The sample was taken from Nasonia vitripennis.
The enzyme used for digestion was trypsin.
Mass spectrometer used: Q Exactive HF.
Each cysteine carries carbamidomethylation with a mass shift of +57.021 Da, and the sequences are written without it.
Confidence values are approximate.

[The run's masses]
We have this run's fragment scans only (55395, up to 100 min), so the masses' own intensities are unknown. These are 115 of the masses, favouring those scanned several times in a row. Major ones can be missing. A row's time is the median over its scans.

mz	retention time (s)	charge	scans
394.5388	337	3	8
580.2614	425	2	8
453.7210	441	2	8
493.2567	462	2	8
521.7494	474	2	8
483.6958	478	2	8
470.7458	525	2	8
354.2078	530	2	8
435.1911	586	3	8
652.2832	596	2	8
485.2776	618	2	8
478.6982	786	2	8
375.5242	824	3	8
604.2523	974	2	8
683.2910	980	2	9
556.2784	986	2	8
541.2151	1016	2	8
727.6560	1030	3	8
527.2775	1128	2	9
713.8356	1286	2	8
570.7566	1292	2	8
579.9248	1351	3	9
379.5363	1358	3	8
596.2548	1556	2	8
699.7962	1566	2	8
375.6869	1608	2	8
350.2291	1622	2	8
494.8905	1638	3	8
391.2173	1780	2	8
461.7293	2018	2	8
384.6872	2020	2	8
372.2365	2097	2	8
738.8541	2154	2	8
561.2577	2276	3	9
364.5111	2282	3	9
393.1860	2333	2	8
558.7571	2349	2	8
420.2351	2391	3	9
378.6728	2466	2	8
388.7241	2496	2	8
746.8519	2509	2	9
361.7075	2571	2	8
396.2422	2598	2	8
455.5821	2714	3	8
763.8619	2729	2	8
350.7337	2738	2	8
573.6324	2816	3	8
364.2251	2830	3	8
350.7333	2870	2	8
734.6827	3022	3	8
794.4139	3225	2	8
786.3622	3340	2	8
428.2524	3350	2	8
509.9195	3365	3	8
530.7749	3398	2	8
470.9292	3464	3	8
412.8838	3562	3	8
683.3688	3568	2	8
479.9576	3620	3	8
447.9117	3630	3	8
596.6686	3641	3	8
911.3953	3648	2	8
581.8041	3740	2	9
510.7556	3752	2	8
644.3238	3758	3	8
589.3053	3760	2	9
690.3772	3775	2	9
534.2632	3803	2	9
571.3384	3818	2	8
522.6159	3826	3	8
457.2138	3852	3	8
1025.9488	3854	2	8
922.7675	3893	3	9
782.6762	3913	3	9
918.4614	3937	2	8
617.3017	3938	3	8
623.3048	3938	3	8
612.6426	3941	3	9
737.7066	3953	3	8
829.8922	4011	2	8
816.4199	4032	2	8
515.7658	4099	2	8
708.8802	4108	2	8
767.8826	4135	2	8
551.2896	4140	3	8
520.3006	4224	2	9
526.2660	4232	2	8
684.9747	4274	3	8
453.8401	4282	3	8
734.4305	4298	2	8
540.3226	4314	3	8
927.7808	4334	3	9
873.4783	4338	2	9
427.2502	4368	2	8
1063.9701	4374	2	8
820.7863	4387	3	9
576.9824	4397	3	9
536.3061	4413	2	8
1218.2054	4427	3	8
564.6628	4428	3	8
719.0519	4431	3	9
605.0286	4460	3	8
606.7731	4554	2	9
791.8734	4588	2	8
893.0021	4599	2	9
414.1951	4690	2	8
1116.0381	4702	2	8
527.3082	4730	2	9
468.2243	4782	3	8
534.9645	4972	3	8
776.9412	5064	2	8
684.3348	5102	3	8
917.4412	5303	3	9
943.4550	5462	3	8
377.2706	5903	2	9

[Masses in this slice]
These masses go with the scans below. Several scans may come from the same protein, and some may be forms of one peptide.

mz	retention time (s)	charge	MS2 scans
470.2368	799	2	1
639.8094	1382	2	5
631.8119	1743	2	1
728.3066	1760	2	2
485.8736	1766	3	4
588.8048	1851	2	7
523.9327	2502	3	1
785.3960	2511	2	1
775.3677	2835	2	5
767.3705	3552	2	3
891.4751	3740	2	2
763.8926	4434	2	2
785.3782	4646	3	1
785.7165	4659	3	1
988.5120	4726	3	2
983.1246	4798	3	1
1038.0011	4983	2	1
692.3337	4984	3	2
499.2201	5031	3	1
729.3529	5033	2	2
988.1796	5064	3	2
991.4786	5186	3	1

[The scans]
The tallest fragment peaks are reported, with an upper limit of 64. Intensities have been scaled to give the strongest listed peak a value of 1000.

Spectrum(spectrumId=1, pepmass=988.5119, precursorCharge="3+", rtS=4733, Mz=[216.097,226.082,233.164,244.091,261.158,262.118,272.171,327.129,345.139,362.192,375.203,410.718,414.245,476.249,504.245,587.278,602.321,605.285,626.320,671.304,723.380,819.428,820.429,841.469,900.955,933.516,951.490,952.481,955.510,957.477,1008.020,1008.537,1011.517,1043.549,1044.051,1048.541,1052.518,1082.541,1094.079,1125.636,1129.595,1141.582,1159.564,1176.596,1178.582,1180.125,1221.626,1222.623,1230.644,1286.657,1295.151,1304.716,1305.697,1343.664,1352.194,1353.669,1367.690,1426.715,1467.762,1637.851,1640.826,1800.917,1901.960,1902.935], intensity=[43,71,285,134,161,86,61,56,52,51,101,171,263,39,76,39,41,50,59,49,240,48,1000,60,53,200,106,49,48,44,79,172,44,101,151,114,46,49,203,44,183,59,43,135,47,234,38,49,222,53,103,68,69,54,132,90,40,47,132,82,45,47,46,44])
Rank 1: LFNETTATALTYGIYKQDLPPPDAAPR
Reliability: 99%
Close rivals: none in contention
Source protein: 97 kDa heat shock protein (A0A7M7H8Q3)
Annotated peaks:
  216.10 int. NE-CO
  226.08 int. NE-H2O
  233.16 a2
  244.09 int. NE
  261.16 b2
  262.12 int. FN
  272.17 y2
  327.13 int. NET-H2O
  345.14 int. NET
  362.19 y7(2+)
  375.20 b3
  410.72 y8(2+)
  414.25 y4
  476.25 a4
  504.25 b4
  587.28 b5-H2O
  605.29 b5
  626.32 y6
  723.38 y7
  819.43 y15(2+)
  820.43 y8
  900.96 y16(2+)
  933.52 y9
  951.49 y17(2+)
  1008.02 y18(2+)
  1043.55 y19(2+)
  1044.05 y19(2+) iso1
  1048.54 y10
  1094.08 y20(2+)
  1129.60 y21(2+)
  1159.56 y11-NH3
  1176.60 y11
  1180.13 y22(2+)
  1221.63 y23-H2O(2+)
  1230.64 y23(2+)
  1286.66 y24-NH3(2+)
  1295.15 y24(2+)
  1304.72 y12
  1343.66 y25-NH3(2+)
  1352.19 y25(2+)
  1467.76 y13
  1637.85 y15
  1800.92 y16
  1901.96 y17

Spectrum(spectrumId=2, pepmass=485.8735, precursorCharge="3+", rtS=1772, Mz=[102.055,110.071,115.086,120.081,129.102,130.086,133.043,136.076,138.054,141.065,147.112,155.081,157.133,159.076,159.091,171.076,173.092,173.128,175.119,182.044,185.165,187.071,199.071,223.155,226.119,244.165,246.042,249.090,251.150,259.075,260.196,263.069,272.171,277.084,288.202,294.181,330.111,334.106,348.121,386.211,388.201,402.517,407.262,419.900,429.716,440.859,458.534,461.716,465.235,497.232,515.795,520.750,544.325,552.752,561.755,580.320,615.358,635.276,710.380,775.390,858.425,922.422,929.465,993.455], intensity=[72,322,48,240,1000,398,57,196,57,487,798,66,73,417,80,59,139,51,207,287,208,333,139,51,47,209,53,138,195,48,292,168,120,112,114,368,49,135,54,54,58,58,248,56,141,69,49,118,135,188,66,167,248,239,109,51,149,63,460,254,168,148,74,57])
Rank 1: ADM(ox)EAM(ox)CAHLFK
Reliability: 99%
Close rivals: none in contention
Source protein: 97 kDa heat shock protein (A0A7M7H8Q3)
Annotated peaks:
  102.06 imm. E
  110.07 imm. H
  120.08 imm. F
  129.10 y1-H2O
  130.09 y1-NH3
  133.04 imm. C(cam)
  147.11 y1
  159.08 a2
  187.07 b2
  223.16 int. HL-CO
  249.09 int. M(ox)E-CO
  251.15 int. HL
  259.08 int. M(ox)E-H2O
  263.07 int. DM(ox)
  277.08 int. M(ox)E
  294.18 y2
  330.11 int. M(ox)EA-H2O
  334.11 b3
  348.12 int. M(ox)EA
  388.20 y6(2+)
  407.26 y3
  429.72 y7-CH4SO(2+)
  461.72 y7(2+)
  465.24 y8-CH4SO(2+)
  497.23 y8(2+)
  544.33 y4
  552.75 y9-H2O(2+)
  561.76 y9(2+)
  615.36 y5
  635.28 y10(2+)
  775.39 y6
  858.43 y7-CH4SO
  922.42 y7
  929.47 y8-CH4SO
  993.46 y8

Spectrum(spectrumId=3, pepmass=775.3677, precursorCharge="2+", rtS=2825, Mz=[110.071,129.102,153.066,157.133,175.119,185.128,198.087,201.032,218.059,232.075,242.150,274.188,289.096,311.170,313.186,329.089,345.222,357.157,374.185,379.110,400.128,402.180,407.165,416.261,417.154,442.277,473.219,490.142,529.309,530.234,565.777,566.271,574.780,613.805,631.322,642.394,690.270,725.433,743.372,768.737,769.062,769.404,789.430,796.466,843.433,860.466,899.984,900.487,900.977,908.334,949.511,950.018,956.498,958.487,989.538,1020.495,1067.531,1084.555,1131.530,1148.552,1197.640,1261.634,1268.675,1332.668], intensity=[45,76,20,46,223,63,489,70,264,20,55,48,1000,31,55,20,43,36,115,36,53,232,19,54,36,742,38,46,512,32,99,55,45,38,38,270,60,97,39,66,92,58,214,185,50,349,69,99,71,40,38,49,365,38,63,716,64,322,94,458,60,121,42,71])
Rank 1: GCALQCAM(ox)LSPAVR
Reliability: 99%
Close rivals: none in contention
Source protein: 97 kDa heat shock protein (A0A7M7H8Q3)
Annotated peaks:
  157.13 int. AL-CO
  175.12 y1
  185.13 int. AL
  218.06 b2
  232.08 int. CA
  242.15 int. LQ
  274.19 y2
  289.10 b3
  313.19 int. ALQ
  345.22 y3
  374.19 a4
  379.11 int. CAM(ox)
  402.18 b4
  442.28 y4
  473.22 int. CALQ
  529.31 y5
  530.23 b5
  565.78 y10-H2O(2+)
  566.27 y10-NH3(2+)
  574.78 y10(2+)
  631.32 y11(2+)
  642.39 y6
  690.27 b6
  725.43 y7-CH4SO
  743.37 parent-CH4SO(2+)
  789.43 y7
  796.47 y8-CH4SO
  843.43 y8-NH3
  860.47 y8
  908.33 b8
  956.50 y9-CH4SO
  1020.50 y9
  1084.56 y10-CH4SO
  1131.53 y10-NH3
  1148.55 y10
  1197.64 y11-CH4SO
  1261.63 y11
  1268.68 y12-CH4SO
  1332.67 y12

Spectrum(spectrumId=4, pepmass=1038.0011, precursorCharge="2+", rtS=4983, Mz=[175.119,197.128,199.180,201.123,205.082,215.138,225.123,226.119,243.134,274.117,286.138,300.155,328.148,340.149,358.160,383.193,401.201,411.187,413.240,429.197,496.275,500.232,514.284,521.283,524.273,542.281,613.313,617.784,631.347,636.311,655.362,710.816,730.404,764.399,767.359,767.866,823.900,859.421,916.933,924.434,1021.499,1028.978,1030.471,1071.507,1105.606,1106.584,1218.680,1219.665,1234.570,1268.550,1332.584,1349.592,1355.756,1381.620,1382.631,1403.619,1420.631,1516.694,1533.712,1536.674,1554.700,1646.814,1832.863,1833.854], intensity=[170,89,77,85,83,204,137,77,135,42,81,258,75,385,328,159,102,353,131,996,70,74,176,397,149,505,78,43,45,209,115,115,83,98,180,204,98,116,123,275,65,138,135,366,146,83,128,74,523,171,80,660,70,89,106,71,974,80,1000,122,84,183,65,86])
Rank 1: EIDAILADYFCKDFQAR
Reliability: 99%
Close rivals: none in contention
Source protein: 97 kDa heat shock protein (A0A7M7H8Q3)
Annotated peaks:
  175.12 y1
  215.14 a2
  225.12 b2-H2O
  243.13 b2
  300.16 int. IDA
  340.15 b3-H2O
  358.16 b3
  401.20 a4
  411.19 b4-H2O
  413.24 int. IDAI
  429.20 b4
  514.28 a5
  521.28 y4
  524.27 b5-H2O
  542.28 b5
  617.78 y9(2+)
  636.31 y5
  655.36 b6
  710.82 y11(2+)
  764.40 y6
  767.36 y12(2+)
  767.87 y12(2+) iso1
  823.90 y13(2+)
  859.42 y14(2+)
  916.93 y15(2+)
  924.43 y7
  1071.51 y8
  1234.57 y9
  1349.59 y10
  1420.63 y11
  1516.69 y12-NH3
  1533.71 y12
  1554.70 b13
  1832.86 y15
  1833.85 y15 iso1

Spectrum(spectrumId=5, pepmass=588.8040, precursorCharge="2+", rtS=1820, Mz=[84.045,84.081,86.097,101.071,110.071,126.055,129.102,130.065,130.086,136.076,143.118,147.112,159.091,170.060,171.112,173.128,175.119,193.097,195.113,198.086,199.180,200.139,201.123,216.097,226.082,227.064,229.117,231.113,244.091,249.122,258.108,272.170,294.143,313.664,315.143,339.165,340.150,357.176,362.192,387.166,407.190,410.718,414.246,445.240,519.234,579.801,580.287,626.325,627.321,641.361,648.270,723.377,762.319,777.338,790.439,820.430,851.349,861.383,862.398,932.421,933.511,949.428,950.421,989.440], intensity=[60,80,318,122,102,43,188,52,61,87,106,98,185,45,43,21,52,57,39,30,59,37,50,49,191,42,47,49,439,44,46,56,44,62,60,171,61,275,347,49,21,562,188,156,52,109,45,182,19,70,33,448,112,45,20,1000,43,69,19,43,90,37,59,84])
Compared with scan 1, the neutral mass is about 1786.92 Da lighter. The peaks in common include that scan's y2, y4, y6, y7, y7(2+), y8, y8(2+) and y9.
Rank 1: QDLPPPDAAPR
Reliability: 99%
Close rivals: none in contention
Source protein: 97 kDa heat shock protein (A0A7M7H8Q3)
Annotated peaks:
  84.05 imm. Q-NH3
  86.10 imm. L/I
  101.07 a1
  175.12 y1
  195.11 int. PP
  201.12 int. DL-CO
  216.10 a2
  226.08 b2-H2O
  227.06 b2-NH3
  229.12 int. DL
  244.09 b2
  258.11 int. DAA
  272.17 y2
  313.66 y6(2+)
  339.17 b3-H2O
  340.15 b3-NH3
  357.18 b3
  362.19 y7(2+)
  407.19 int. PPPD
  410.72 y8(2+)
  414.25 y4
  579.80 parent-H2O(2+)
  580.29 parent-NH3(2+)
  626.33 y6
  723.38 y7
  820.43 y8
  933.51 y9
Further peaks fit a co-eluting peptide: WGAVNESCPR, charge 2, m/z 588.27; its peaks: b3 315.14, y4 519.23, y6 762.32, y7 861.38, y8 932.42, y9 989.44

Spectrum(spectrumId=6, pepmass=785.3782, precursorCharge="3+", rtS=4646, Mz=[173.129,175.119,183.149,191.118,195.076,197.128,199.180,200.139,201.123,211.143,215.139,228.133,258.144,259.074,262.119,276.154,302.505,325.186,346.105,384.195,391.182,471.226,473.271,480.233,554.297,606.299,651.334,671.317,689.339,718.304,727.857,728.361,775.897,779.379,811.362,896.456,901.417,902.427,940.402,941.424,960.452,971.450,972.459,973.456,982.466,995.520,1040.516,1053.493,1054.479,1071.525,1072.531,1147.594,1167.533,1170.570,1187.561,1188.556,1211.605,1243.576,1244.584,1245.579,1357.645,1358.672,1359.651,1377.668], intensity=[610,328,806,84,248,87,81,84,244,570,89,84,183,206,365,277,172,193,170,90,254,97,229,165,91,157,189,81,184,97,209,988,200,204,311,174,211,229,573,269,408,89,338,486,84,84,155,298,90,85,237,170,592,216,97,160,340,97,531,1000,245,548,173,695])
Rank 1: QM(ox)SANSTKLPINIECFIDEK
Reliability: 90%
Close rivals: none in contention
Source protein: 97 kDa heat shock protein (A0A7M7H8Q3)
Annotated peaks:
  258.14 y2-H2O
  259.07 b2-NH3
  276.15 y2
  325.19 int. PIN
  346.11 b3-NH3
  391.18 y3
  480.23 b9-H2O(2+)
  651.33 y5
  689.34 y11(2+)
  779.38 parent-H2O(3+)
  811.36 y6
  940.40 y7
  960.45 b9-NH3
  1053.49 y8
  1167.53 y9
  1170.57 b11-NH3
  1359.65 y11-H2O
  1377.67 y11

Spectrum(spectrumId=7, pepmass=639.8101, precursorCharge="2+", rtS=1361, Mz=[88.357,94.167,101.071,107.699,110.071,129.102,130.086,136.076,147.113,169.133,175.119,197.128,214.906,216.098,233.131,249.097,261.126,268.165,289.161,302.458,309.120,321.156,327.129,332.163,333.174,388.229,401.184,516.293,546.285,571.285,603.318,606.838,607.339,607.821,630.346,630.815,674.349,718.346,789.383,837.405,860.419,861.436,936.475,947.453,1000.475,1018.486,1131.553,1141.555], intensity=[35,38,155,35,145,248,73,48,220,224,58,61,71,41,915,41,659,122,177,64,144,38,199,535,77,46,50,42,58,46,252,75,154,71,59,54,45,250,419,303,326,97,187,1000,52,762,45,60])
Rank 1: M(ox)LASAADSQVGGR
Reliability: 99%
Close rivals: none in contention
Source protein: 97 kDa heat shock protein (A0A7M7H8Q3)
Annotated peaks:
  101.07 imm. Q
  175.12 y1
  197.13 b2-CH4SO
  216.10 int. SQ
  233.13 a2
  261.13 b2
  268.17 b3-CH4SO
  289.16 y3
  332.16 b3
  388.23 y4
  401.18 b4-H2O
  516.29 y5
  603.32 y6
  718.35 y7
  789.38 y8
  860.42 y9
  947.45 y10
  1000.48 y11-H2O
  1018.49 y11

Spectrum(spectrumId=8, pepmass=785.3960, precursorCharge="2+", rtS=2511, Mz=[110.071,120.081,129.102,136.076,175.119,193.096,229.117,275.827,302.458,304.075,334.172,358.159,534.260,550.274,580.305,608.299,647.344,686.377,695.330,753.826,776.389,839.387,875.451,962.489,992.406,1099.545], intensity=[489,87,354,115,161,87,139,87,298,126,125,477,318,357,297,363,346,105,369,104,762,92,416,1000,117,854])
Rank 1: LDEIHSVELAGGSSR
Reliability: 99%
Close rivals: none in contention
Source protein: 97 kDa heat shock protein (A0A7M7H8Q3)
Annotated peaks:
  110.07 imm. H
  175.12 y1
  229.12 b2
  358.16 b3
  534.26 y6
  550.27 y11(2+)
  580.31 a5
  608.30 b5
  647.34 y7
  695.33 b6
  776.39 y8
  875.45 y9
  962.49 y10
  1099.55 y11

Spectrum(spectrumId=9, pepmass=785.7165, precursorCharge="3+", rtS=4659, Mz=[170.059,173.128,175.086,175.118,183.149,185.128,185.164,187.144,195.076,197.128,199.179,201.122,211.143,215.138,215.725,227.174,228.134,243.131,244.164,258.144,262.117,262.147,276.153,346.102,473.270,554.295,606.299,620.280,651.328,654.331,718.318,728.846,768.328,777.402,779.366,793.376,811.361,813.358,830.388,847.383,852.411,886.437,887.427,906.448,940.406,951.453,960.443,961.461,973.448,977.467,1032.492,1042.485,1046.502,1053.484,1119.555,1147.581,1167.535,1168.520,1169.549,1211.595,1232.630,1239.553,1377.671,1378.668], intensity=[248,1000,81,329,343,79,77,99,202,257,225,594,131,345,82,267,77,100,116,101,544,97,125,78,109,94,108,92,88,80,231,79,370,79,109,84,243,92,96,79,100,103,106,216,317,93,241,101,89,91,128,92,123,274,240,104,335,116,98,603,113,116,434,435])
Rank 1: QM(ox)SANSTKLPINIECFIDEK with an M+1 precursor
Reliability: 85%
Close rivals: another sequence or form 15%
Source protein: 97 kDa heat shock protein (A0A7M7H8Q3)
Annotated peaks:
  258.14 y2-H2O
  276.15 y2
  346.10 b3-NH3
  651.33 y5
  779.37 parent-H2O(3+)
  811.36 y6
  852.41 b15(2+)
  940.41 y7
  960.44 b9-NH3
  977.47 b9
  1053.48 y8
  1167.54 y9
  1377.67 y11
  1378.67 y11 iso1

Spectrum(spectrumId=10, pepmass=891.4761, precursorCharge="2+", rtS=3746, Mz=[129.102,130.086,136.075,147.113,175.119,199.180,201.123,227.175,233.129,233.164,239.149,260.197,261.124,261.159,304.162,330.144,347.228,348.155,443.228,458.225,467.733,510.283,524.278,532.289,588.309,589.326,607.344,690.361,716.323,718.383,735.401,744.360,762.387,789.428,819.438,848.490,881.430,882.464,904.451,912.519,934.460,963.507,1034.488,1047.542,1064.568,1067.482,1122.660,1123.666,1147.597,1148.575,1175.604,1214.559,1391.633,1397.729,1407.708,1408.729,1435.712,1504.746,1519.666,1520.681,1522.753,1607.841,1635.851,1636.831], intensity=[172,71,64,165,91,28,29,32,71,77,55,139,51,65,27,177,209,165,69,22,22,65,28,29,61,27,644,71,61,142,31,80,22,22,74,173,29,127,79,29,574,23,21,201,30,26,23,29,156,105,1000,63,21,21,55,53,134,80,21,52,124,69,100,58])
Rank 1: VREFSVTDIQPYSIK
Reliability: 99%
Close rivals: none in contention
Source protein: 97 kDa heat shock protein (A0A7M7H8Q3)
Annotated peaks:
  129.10 y1-H2O
  130.09 y1-NH3
  136.08 imm. Y
  147.11 y1
  201.12 int. VT
  233.13 int. PY-CO
  239.15 b2-NH3
  260.20 y2
  261.12 int. PY
  330.14 int. PYS-H2O
  347.23 y3
  348.16 int. PYS
  458.23 int. TDIQ
  467.73 b8(2+)
  510.28 y4
  524.28 b9(2+)
  532.29 b4
  588.31 b10(2+)
  589.33 y5-H2O
  607.34 y5
  690.36 y12-H2O(2+)
  718.38 b6
  735.40 y6
  819.44 b7
  848.49 y7
  882.46 parent-H2O(2+)
  934.46 b8
  963.51 y8
  1047.54 b9
  1064.57 y9
  1175.60 b10
  1397.73 y12
  1435.71 b12
  1504.75 b13-H2O
  1522.75 b13
  1607.84 a14
  1635.85 b14

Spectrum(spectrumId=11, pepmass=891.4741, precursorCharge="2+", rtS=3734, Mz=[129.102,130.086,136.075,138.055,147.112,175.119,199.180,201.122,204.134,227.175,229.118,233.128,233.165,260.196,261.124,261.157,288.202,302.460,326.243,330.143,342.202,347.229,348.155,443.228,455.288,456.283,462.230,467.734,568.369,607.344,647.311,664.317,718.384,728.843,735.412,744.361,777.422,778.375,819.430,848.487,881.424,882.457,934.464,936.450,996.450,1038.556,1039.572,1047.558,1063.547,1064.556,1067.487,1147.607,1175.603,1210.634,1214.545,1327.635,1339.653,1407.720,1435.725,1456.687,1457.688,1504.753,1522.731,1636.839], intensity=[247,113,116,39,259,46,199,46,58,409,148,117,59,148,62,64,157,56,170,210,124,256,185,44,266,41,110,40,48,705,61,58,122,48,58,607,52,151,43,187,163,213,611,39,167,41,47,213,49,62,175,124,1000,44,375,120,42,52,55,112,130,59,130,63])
Same precursor as scan 10 and at about the same time. Recurring here: scan 10's b13, y1, y2, y3, y5, y6, y7 and y9.
Rank 1: VREFSVTDIQPYSIK
Reliability: 95%
Close rivals: none in contention
Source protein: 97 kDa heat shock protein (A0A7M7H8Q3)
Annotated peaks:
  129.10 y1-H2O
  130.09 y1-NH3
  136.08 imm. Y
  147.11 y1
  201.12 int. VT
  229.12 int. DI
  233.13 int. PY-CO
  260.20 y2
  261.12 int. PY
  330.14 int. PYS-H2O
  347.23 y3
  348.16 int. PYS
  467.73 b8(2+)
  607.34 y5
  718.38 b6
  735.41 y6
  819.43 b7
  848.49 y7
  882.46 parent-H2O(2+)
  934.46 b8
  1047.56 b9
  1064.56 y9
  1147.61 a10
  1175.60 b10
  1407.72 a12
  1435.73 b12
  1504.75 b13-H2O
  1522.73 b13

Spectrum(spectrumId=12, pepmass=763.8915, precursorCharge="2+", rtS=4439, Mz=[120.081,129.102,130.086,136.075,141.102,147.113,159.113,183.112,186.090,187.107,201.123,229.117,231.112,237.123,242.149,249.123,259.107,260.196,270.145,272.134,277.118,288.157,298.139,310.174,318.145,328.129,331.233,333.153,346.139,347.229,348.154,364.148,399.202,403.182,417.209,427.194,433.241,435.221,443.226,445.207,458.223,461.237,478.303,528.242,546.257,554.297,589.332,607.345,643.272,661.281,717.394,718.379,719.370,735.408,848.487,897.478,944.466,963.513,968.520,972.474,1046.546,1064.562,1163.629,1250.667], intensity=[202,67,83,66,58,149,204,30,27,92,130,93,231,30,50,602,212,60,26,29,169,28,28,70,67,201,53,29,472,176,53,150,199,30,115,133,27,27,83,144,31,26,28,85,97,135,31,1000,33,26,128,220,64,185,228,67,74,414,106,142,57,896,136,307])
Compared with scan 11, this peptide measures about 255.17 Da lighter. Recurring here: scan 11's y1, y2, y3, y5, y6, y7 and y9.
Rank 1: EFSVTDIQPYSIK
Reliability: 99%
Close rivals: none in contention
Source protein: 97 kDa heat shock protein (A0A7M7H8Q3)
Annotated peaks:
  120.08 imm. F
  129.10 y1-H2O
  130.09 y1-NH3
  136.08 imm. Y
  147.11 y1
  159.11 int. SV-CO
  183.11 int. VT-H2O
  187.11 int. SV
  201.12 int. VT
  229.12 int. DI
  242.15 int. IQ
  249.12 a2
  259.11 b2-H2O
  260.20 y2
  270.15 int. SVT-H2O
  277.12 b2
  288.16 int. SVT
  346.14 b3-H2O
  347.23 y3
  348.15 int. PYS
  364.15 b3
  403.18 int. SVTD
  435.22 int. FSVT
  445.21 b4-H2O
  458.22 int. TDIQ
  461.24 int. PYSI
  546.26 b5-H2O
  589.33 y5-H2O
  607.35 y5
  661.28 b6-H2O
  717.39 y6-H2O
  718.38 y6-NH3
  735.41 y6
  848.49 y7
  963.51 y8
  1046.55 y9-H2O
  1064.56 y9
  1163.63 y10
  1250.67 y11

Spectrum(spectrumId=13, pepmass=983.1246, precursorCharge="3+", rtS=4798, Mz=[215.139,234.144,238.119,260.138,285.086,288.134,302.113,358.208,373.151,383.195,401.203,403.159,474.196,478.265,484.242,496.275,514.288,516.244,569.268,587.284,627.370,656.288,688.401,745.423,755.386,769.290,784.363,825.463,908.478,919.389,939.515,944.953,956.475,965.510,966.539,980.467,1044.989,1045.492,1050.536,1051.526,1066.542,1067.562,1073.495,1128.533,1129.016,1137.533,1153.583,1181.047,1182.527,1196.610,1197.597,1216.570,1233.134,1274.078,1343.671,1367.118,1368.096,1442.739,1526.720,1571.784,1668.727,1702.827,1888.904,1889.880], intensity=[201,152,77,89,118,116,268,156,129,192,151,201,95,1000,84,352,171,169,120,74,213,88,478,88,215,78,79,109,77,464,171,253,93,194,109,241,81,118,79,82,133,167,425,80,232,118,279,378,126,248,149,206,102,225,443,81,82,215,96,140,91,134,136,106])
Rank 1: LTWDASQGEAGEMEVFEQNHPIPFSK
Reliability: 99%
Close rivals: none in contention
Source protein: 97 kDa heat shock protein (A0A7M7H8Q3)
Annotated peaks:
  215.14 b2
  234.14 y2
  260.14 int. TW-CO
  288.13 int. TW
  302.11 int. WD
  373.15 int. WDA
  403.16 int. TWD
  474.20 int. TWDA
  478.27 y4
  516.24 b4
  569.27 b5-H2O
  587.28 b5
  688.40 y6
  784.36 b7-H2O
  825.46 y7
  939.52 y8
  944.95 y16(2+)
  980.47 y17(2+)
  1044.99 y18(2+)
  1045.49 y18(2+) iso1
  1050.54 y9-NH3
  1067.56 y9
  1073.50 y19(2+)
  1128.53 y20-H2O(2+)
  1129.02 y20-NH3(2+)
  1137.53 y20(2+)
  1181.05 y21(2+)
  1196.61 y10
  1216.57 y22(2+)
  1274.08 y23(2+)
  1343.67 y11
  1367.12 y24(2+)
  1442.74 y12
  1571.78 y13
  1702.83 y14
  1888.90 y16

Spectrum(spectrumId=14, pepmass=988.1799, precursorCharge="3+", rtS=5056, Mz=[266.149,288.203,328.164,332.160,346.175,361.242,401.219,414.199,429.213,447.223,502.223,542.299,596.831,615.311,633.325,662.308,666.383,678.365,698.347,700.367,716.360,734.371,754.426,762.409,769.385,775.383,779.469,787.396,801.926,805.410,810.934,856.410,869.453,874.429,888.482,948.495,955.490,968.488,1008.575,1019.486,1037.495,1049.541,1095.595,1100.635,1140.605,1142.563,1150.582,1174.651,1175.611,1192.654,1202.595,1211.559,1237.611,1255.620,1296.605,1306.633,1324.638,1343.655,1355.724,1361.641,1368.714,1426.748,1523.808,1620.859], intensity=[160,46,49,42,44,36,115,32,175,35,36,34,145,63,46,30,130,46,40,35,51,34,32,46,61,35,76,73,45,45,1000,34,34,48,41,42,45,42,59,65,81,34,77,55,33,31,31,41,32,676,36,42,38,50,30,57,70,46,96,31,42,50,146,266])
Rank 1: SSPFTLTASYSSLPPAYPSTQIGTFTIK
Reliability: 90%
Close rivals: none in contention
Source protein: 97 kDa heat shock protein (A0A7M7H8Q3)
Annotated peaks:
  266.15 int. PPA
  328.16 int. PFT-H2O
  332.16 int. SPF
  346.18 int. PFT
  361.24 y3
  414.20 int. PSTQ
  429.21 int. PPAY
  502.22 b5-H2O
  596.83 y11(2+)
  615.31 b6-H2O
  633.33 b6
  666.38 y6
  678.37 y12(2+)
  716.36 b7-H2O
  734.37 b7
  762.41 y14(2+)
  779.47 y7
  787.40 b8-H2O
  801.93 y15-H2O(2+)
  805.41 b8
  810.93 y15(2+)
  874.43 b9-H2O
  1008.58 y9
  1037.50 b10-H2O
  1095.60 y10
  1174.65 y11-H2O
  1192.65 y11
  1211.56 b12-H2O
  1324.64 b13-H2O
  1355.72 y12
  1426.75 y13
  1523.81 y14
  1620.86 y15

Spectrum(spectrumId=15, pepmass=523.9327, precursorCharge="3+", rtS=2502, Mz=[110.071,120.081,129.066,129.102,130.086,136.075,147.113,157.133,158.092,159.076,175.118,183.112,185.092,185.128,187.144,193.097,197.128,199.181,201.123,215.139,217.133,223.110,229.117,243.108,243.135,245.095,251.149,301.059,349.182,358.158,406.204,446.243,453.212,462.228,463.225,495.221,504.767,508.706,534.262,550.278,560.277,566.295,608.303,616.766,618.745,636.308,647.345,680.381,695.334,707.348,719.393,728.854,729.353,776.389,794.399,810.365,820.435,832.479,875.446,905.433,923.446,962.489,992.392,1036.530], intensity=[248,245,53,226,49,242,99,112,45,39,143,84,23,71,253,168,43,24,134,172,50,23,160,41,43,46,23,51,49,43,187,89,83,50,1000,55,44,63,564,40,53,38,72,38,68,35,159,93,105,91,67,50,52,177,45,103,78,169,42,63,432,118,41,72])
The same neutral mass as scan 8, at another charge and at about the same time. Shared peaks include that scan's b5, b6, y1, y6, y7, y8, y10 and y11(2+).
Rank 1: LDEIHSVELAGGSSR
Reliability: 99%
Close rivals: none in contention
Source protein: 97 kDa heat shock protein (A0A7M7H8Q3)
Annotated peaks:
  110.07 imm. H
  129.07 int. AG
  157.13 int. LA-CO
  158.09 y1-NH3
  175.12 y1
  185.13 int. LA
  201.12 a2
  215.14 int. EI-CO
  223.11 y5-H2O(2+)
  229.12 b2
  243.14 int. EI
  251.15 int. IH
  349.18 y3
  358.16 b3
  406.20 y4
  462.23 b8(2+)
  463.23 y5
  495.22 int. DEIH
  534.26 y6
  550.28 y11(2+)
  608.30 b5
  647.35 y7
  695.33 b6
  728.85 y14(2+)
  729.35 y14(2+) iso1
  776.39 y8
  794.40 b7
  905.43 b8-H2O
  923.45 b8
  962.49 y10
  1036.53 b9

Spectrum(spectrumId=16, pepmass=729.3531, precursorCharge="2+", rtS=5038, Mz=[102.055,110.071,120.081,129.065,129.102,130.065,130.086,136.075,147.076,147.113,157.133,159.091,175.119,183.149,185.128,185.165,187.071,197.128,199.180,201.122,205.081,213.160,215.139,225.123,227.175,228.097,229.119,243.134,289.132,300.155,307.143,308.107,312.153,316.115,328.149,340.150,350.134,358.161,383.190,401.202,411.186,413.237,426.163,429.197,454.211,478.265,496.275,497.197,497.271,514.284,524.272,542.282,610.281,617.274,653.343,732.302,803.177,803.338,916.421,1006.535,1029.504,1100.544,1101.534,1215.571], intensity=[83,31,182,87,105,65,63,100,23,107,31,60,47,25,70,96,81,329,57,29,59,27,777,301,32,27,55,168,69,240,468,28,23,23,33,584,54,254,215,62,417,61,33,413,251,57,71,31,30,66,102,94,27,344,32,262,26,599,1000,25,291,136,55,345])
Relative to scan 4, the neutral mass is about 617.30 Da lighter. Shared peaks include that scan's b2, b3, b4 and b5. Moved by the same mass: scan 4's y7 to 307.14 (y2 here), y8 to 454.21 (y3 here), y9 to 617.27 (y4 here), y10 to 732.30 (y5 here), y11 to 803.34 (y6 here).
Rank 1: EIDAILADYFCK
Reliability: 99%
Close rivals: none in contention
Source protein: 97 kDa heat shock protein (A0A7M7H8Q3)
Annotated peaks:
  102.06 a1
  120.08 imm. F
  129.10 y1-H2O
  130.09 y1-NH3
  136.08 imm. Y
  147.11 y1
  157.13 int. AI-CO
  185.13 int. AI
  187.07 int. DA
  199.18 int. IL-CO
  201.12 int. ID-CO
  215.14 a2
  225.12 b2-H2O
  227.18 int. IL
  229.12 int. ID
  243.13 b2
  289.13 y2-H2O
  300.16 int. IDA
  307.14 y2
  308.11 int. FC
  340.15 b3-H2O
  350.13 int. ADY
  358.16 b3
  401.20 a4
  411.19 b4-H2O
  413.24 int. IDAI
  426.16 int. DYF
  429.20 b4
  454.21 y3
  514.28 a5
  524.27 b5-H2O
  542.28 b5
  617.27 y4
  732.30 y5
  803.34 y6
  916.42 y7
  1029.50 y8
  1100.54 y9
  1215.57 y10

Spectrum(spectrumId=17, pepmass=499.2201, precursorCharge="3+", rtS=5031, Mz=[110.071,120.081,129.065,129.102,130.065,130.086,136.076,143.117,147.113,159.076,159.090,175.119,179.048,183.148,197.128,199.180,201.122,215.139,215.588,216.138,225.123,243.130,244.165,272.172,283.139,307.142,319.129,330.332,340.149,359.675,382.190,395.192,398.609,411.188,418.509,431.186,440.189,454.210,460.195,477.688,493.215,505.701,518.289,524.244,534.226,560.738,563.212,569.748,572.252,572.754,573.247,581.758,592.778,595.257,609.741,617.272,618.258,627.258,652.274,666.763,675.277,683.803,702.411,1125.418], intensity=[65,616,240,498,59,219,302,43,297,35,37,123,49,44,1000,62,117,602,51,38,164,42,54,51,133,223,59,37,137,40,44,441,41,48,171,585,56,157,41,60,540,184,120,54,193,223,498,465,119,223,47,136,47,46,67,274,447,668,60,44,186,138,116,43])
Compared with scan 16, the neutral mass is about 37.95 Da heavier. Shared peaks include scan 16's b2, y1, y2, y3 and y4.
Rank 1: EIDAILADYFCK with a calcium ion in place of two protons (+37.947 Da) (unlocalised)
Reliability: 90%
Close rivals: none in contention
Source protein: 97 kDa heat shock protein (A0A7M7H8Q3)
Annotated peaks:
  120.08 imm. F
  129.10 y1-H2O
  130.09 y1-NH3
  136.08 imm. Y
  147.11 y1
  215.14 a2
  225.12 b2-H2O
  243.13 b2
  307.14 y2
  340.15 b3-H2O
  411.19 b4-H2O
  418.51 y10(3+)
  454.21 y3
  477.69 y7(2+)
  493.22 parent-H2O(3+)
  534.23 y8(2+)
  560.74 y9-H2O(2+)
  569.75 y9(2+)
  617.27 y4
  618.26 y10-H2O(2+)
  627.26 y10(2+)
  683.80 y11(2+)

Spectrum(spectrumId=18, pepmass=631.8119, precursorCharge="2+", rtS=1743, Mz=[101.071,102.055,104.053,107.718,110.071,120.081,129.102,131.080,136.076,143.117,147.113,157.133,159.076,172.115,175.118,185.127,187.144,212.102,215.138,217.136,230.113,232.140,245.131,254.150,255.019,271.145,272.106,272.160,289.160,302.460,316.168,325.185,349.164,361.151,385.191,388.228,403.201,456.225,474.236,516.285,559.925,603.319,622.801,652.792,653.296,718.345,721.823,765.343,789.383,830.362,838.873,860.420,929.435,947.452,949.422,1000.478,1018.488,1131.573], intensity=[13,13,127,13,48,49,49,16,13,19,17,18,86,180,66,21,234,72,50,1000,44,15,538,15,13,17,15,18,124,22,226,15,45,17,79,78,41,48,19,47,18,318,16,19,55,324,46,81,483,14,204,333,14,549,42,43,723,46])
Relative to scan 7, the neutral mass is about 16.00 Da lighter. The peaks in common include scan 7's y4, y5, y6, y7, y8, y9, y10 and y11. Moved by the same mass: that scan's b2 to 245.13, b3 to 316.17.
Rank 1: MLASAADSQVGGR
Reliability: 99%
Close rivals: none in contention
Source protein: 97 kDa heat shock protein (A0A7M7H8Q3)
Annotated peaks:
  101.07 imm. Q
  104.05 imm. M
  131.08 int. AS-CO
  157.13 int. LA-CO
  159.08 int. AS
  175.12 y1
  185.13 int. LA
  212.10 int. ASA-H2O
  217.14 a2
  230.11 int. ASA
  232.14 y2
  245.13 b2
  254.15 int. LAS-H2O
  272.16 int. LAS
  289.16 y3
  316.17 b3
  385.19 b4-H2O
  388.23 y4
  403.20 b4
  456.23 b5-H2O
  474.24 b5
  516.29 y5
  603.32 y6
  622.80 parent-H2O(2+)
  718.35 y7
  789.38 y8
  860.42 y9
  929.44 y10-H2O
  947.45 y10
  1000.48 y11-H2O
  1018.49 y11
  1131.57 y12

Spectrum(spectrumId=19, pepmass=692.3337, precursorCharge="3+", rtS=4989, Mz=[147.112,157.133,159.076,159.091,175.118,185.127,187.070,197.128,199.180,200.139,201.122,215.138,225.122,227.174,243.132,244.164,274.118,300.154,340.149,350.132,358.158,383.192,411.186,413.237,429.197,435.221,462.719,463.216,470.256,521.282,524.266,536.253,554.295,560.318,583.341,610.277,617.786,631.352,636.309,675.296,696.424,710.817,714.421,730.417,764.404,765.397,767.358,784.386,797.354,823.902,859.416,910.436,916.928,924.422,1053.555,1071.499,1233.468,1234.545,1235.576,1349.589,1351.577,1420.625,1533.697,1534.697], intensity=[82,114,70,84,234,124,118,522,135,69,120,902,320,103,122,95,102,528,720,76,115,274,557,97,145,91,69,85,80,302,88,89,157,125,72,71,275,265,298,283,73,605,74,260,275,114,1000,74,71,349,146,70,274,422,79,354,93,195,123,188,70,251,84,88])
Same neutral mass as scan 4, in a different charge state and at about the same time. The peaks in common include scan 4's y10, y11, y11(2+), y12, y12(2+), y13(2+), y14(2+) and y15(2+).
Rank 1: EIDAILADYFCKDFQAR
Reliability: 99%
Close rivals: none in contention
Source protein: 97 kDa heat shock protein (A0A7M7H8Q3)
Annotated peaks:
  157.13 int. AI-CO
  159.08 int. DA-CO
  175.12 y1
  185.13 int. AI
  187.07 int. DA
  199.18 int. IL-CO
  215.14 a2
  225.12 b2-H2O
  227.17 int. IL
  243.13 b2
  300.15 int. IDA
  340.15 b3-H2O
  350.13 int. ADY
  358.16 b3
  411.19 b4-H2O
  413.24 int. IDAI
  429.20 b4
  462.72 y7(2+)
  463.22 int. LADY
  521.28 y4
  524.27 b5-H2O
  536.25 y8(2+)
  617.79 y9(2+)
  636.31 y5
  675.30 y10(2+)
  710.82 y11(2+)
  764.40 y6
  767.36 y12(2+)
  823.90 y13(2+)
  859.42 y14(2+)
  916.93 y15(2+)
  924.42 y7
  1071.50 y8
  1234.55 y9
  1349.59 y10
  1420.63 y11
  1533.70 y12
  1534.70 y12 iso1

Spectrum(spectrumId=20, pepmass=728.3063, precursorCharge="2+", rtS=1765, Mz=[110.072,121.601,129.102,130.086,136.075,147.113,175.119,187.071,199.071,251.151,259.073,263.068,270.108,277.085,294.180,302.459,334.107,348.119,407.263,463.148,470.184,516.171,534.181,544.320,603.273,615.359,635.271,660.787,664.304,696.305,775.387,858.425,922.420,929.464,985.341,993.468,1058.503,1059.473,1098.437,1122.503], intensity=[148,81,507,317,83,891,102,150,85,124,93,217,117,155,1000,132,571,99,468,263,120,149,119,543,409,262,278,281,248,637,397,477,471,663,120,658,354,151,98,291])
Same neutral mass as scan 2, at another charge and at about the same time. The peaks in common include that scan's y2, y3, y4, y5, y6, y7, y8 and y10(2+).
Rank 1: ADM(ox)EAM(ox)CAHLFK
Reliability: 99%
Close rivals: none in contention
Source protein: 97 kDa heat shock protein (A0A7M7H8Q3)
Annotated peaks:
  110.07 imm. H
  129.10 y1-H2O
  130.09 y1-NH3
  147.11 y1
  187.07 b2
  251.15 int. HL
  259.07 int. M(ox)E-H2O
  263.07 int. DM(ox)
  270.11 b3-CH4SO
  277.09 int. M(ox)E
  294.18 y2
  334.11 b3
  348.12 int. M(ox)EA
  407.26 y3
  463.15 b4
  470.18 b5-CH4SO
  516.17 b5-H2O
  534.18 b5
  544.32 y4
  603.27 y10-CH4SO(2+)
  615.36 y5
  635.27 y10(2+)
  696.31 parent-CH4SO(2+)
  775.39 y6
  858.43 y7-CH4SO
  922.42 y7
  929.46 y8-CH4SO
  985.34 b9-CH4SO
  993.47 y8
  1058.50 y9-CH4SO
  1098.44 b10-CH4SO
  1122.50 y9

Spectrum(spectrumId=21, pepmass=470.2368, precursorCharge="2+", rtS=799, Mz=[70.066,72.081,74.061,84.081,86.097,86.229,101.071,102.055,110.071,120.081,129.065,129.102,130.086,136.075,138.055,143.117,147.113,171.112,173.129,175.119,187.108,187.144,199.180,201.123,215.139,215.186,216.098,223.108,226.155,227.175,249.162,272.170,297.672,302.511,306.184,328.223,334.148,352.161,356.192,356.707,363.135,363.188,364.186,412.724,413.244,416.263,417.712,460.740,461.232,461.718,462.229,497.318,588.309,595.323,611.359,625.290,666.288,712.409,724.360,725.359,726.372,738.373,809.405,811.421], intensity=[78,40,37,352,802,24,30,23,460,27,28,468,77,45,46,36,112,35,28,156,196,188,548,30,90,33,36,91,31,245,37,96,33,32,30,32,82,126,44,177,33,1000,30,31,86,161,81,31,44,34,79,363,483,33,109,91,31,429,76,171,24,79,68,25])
Rank 1: DVHGDLQR
Reliability: 95%
Close rivals: none in contention
Source protein: 97 kDa heat shock protein (A0A7M7H8Q3)
Annotated peaks:
  72.08 imm. V
  86.10 imm. L/I
  101.07 imm. Q
  110.07 imm. H
  175.12 y1
  187.11 a2
  334.15 b3-H2O
  352.16 b3
  363.19 y6(2+)
  412.72 y7(2+)
  416.26 y3
  461.23 parent-H2O(2+)
  461.72 parent-NH3(2+)
  588.31 y5
  725.36 y6
Further peaks fit a co-eluting peptide: IITNPKPR, charge 2, m/z 469.79; its peaks: b2 227.18, y2 272.17, b3 328.22, y4 497.32, y5 611.36, y6 712.41

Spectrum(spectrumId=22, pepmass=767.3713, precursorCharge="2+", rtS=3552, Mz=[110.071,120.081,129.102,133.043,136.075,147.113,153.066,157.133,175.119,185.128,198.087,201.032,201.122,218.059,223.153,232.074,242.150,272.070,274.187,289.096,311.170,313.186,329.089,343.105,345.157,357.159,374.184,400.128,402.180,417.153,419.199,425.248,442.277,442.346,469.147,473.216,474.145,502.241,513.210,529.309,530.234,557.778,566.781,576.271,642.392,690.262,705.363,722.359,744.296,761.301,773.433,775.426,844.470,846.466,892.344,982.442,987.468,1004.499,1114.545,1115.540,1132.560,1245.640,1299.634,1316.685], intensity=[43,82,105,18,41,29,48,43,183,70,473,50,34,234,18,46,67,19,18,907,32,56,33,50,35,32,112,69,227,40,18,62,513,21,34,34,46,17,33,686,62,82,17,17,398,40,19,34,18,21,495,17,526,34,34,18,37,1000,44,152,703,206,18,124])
Against scan 3, this peptide measures about 15.99 Da lighter. The peaks in common include that scan's b4, b5, b6, y1, y2, y4, y5 and y6. Shifted by that mass: scan 3's b8 to 892.34, y7 to 773.43, y8 to 844.47, y9 to 1004.50, y10 to 1132.56.
Rank 1: GCALQCAMLSPAVR
Reliability: 99%
Close rivals: none in contention
Source protein: 97 kDa heat shock protein (A0A7M7H8Q3)
Annotated peaks:
  133.04 imm. C(cam)
  157.13 int. AL-CO
  175.12 y1
  185.13 int. AL
  201.12 int. LS
  218.06 b2
  232.07 int. CA
  242.15 int. LQ
  274.19 y2
  289.10 b3
  313.19 int. ALQ
  345.16 int. CAL
  374.18 a4
  402.18 b4
  425.25 y4-NH3
  442.28 y4
  473.22 int. CALQ
  502.24 a5
  513.21 b5-NH3
  529.31 y5
  530.23 b5
  557.78 y10-H2O(2+)
  566.78 y10(2+)
  642.39 y6
  690.26 b6
  761.30 b7
  773.43 y7
  844.47 y8
  892.34 b8
  987.47 y9-NH3
  1004.50 y9
  1114.55 y10-H2O
  1115.54 y10-NH3
  1132.56 y10
  1245.64 y11
  1316.69 y12

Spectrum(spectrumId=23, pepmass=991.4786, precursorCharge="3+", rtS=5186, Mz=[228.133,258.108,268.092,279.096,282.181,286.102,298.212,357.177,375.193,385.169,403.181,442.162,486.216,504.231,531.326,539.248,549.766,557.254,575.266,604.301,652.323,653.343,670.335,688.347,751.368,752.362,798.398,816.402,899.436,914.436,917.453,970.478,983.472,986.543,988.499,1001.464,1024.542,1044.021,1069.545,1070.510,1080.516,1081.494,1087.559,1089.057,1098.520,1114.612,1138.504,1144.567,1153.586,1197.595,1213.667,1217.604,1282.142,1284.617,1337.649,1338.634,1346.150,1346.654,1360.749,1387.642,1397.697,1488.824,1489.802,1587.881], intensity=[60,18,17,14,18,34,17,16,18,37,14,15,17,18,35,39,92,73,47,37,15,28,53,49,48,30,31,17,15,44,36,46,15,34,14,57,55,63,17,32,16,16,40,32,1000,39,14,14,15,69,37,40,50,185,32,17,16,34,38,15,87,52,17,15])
Rank 1: DTSVTALQTAVNDCVISVPSYFTQAER
Reliability: 99%
Close rivals: none in contention
Source protein: 97 kDa heat shock protein (A0A7M7H8Q3)
Annotated peaks:
  286.10 b3-H2O
  375.19 y3
  385.17 b4-H2O
  403.18 b4
  486.22 b5-H2O
  504.23 b5
  549.77 y9(2+)
  557.25 b6-H2O
  575.27 b6
  604.30 y5
  670.34 b7-H2O
  688.35 b7
  751.37 y6
  798.40 b8-H2O
  816.40 b8
  899.44 b9-H2O
  914.44 y7
  917.45 b9
  970.48 b10-H2O
  988.50 b10
  1001.46 y8
  1069.55 b11-H2O
  1070.51 y19-NH3(2+)
  1080.52 y9-H2O
  1081.49 y9-NH3
  1087.56 b11
  1098.52 y9
  1197.60 y10
  1284.62 y11
  1397.70 y12

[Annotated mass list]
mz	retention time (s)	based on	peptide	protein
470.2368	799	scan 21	DVHGDLQR	97 kDa heat shock protein (A0A7M7H8Q3)
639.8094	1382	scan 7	M(ox)LASAADSQVGGR	97 kDa heat shock protein (A0A7M7H8Q3)
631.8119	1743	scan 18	MLASAADSQVGGR	97 kDa heat shock protein (A0A7M7H8Q3)
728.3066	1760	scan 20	ADM(ox)EAM(ox)CAHLFK	97 kDa heat shock protein (A0A7M7H8Q3)
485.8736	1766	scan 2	ADM(ox)EAM(ox)CAHLFK	97 kDa heat shock protein (A0A7M7H8Q3)
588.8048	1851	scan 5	QDLPPPDAAPR	97 kDa heat shock protein (A0A7M7H8Q3)
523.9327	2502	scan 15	LDEIHSVELAGGSSR	97 kDa heat shock protein (A0A7M7H8Q3)
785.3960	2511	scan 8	LDEIHSVELAGGSSR	97 kDa heat shock protein (A0A7M7H8Q3)
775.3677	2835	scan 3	GCALQCAM(ox)LSPAVR	97 kDa heat shock protein (A0A7M7H8Q3)
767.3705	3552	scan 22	GCALQCAMLSPAVR	97 kDa heat shock protein (A0A7M7H8Q3)
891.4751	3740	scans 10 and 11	VREFSVTDIQPYSIK	97 kDa heat shock protein (A0A7M7H8Q3)
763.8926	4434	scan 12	EFSVTDIQPYSIK	97 kDa heat shock protein (A0A7M7H8Q3)
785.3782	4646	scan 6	QM(ox)SANSTKLPINIECFIDEK	97 kDa heat shock protein (A0A7M7H8Q3)
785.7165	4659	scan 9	QM(ox)SANSTKLPINIECFIDEK with an M+1 precursor	97 kDa heat shock protein (A0A7M7H8Q3)
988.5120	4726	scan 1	LFNETTATALTYGIYKQDLPPPDAAPR	97 kDa heat shock protein (A0A7M7H8Q3)
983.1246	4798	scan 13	LTWDASQGEAGEMEVFEQNHPIPFSK	97 kDa heat shock protein (A0A7M7H8Q3)
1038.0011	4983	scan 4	EIDAILADYFCKDFQAR	97 kDa heat shock protein (A0A7M7H8Q3)
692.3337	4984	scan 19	EIDAILADYFCKDFQAR	97 kDa heat shock protein (A0A7M7H8Q3)
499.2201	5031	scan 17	EIDAILADYFCK, carrying a calcium ion in place of two protons (+37.947 Da) at an undetermined site	97 kDa heat shock protein (A0A7M7H8Q3)
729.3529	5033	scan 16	EIDAILADYFCK	97 kDa heat shock protein (A0A7M7H8Q3)
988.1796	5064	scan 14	SSPFTLTASYSSLPPAYPSTQIGTFTIK	97 kDa heat shock protein (A0A7M7H8Q3)
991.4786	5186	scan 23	DTSVTALQTAVNDCVISVPSYFTQAER	97 kDa heat shock protein (A0A7M7H8Q3)

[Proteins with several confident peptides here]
- Scans 1, 2, 3, 4, 5, 6, 7, 8, 9, 10, 11, 12, 13, 14, 15, 16, 17, 18, 19, 20, 21, 22 and 23: 15 peptides of 97 kDa heat shock protein (A0A7M7H8Q3). These scans cover residues 130-156, 173-199, 225-254, 279-318, 335-349, 378-432 and 439-466 of its 859 residues.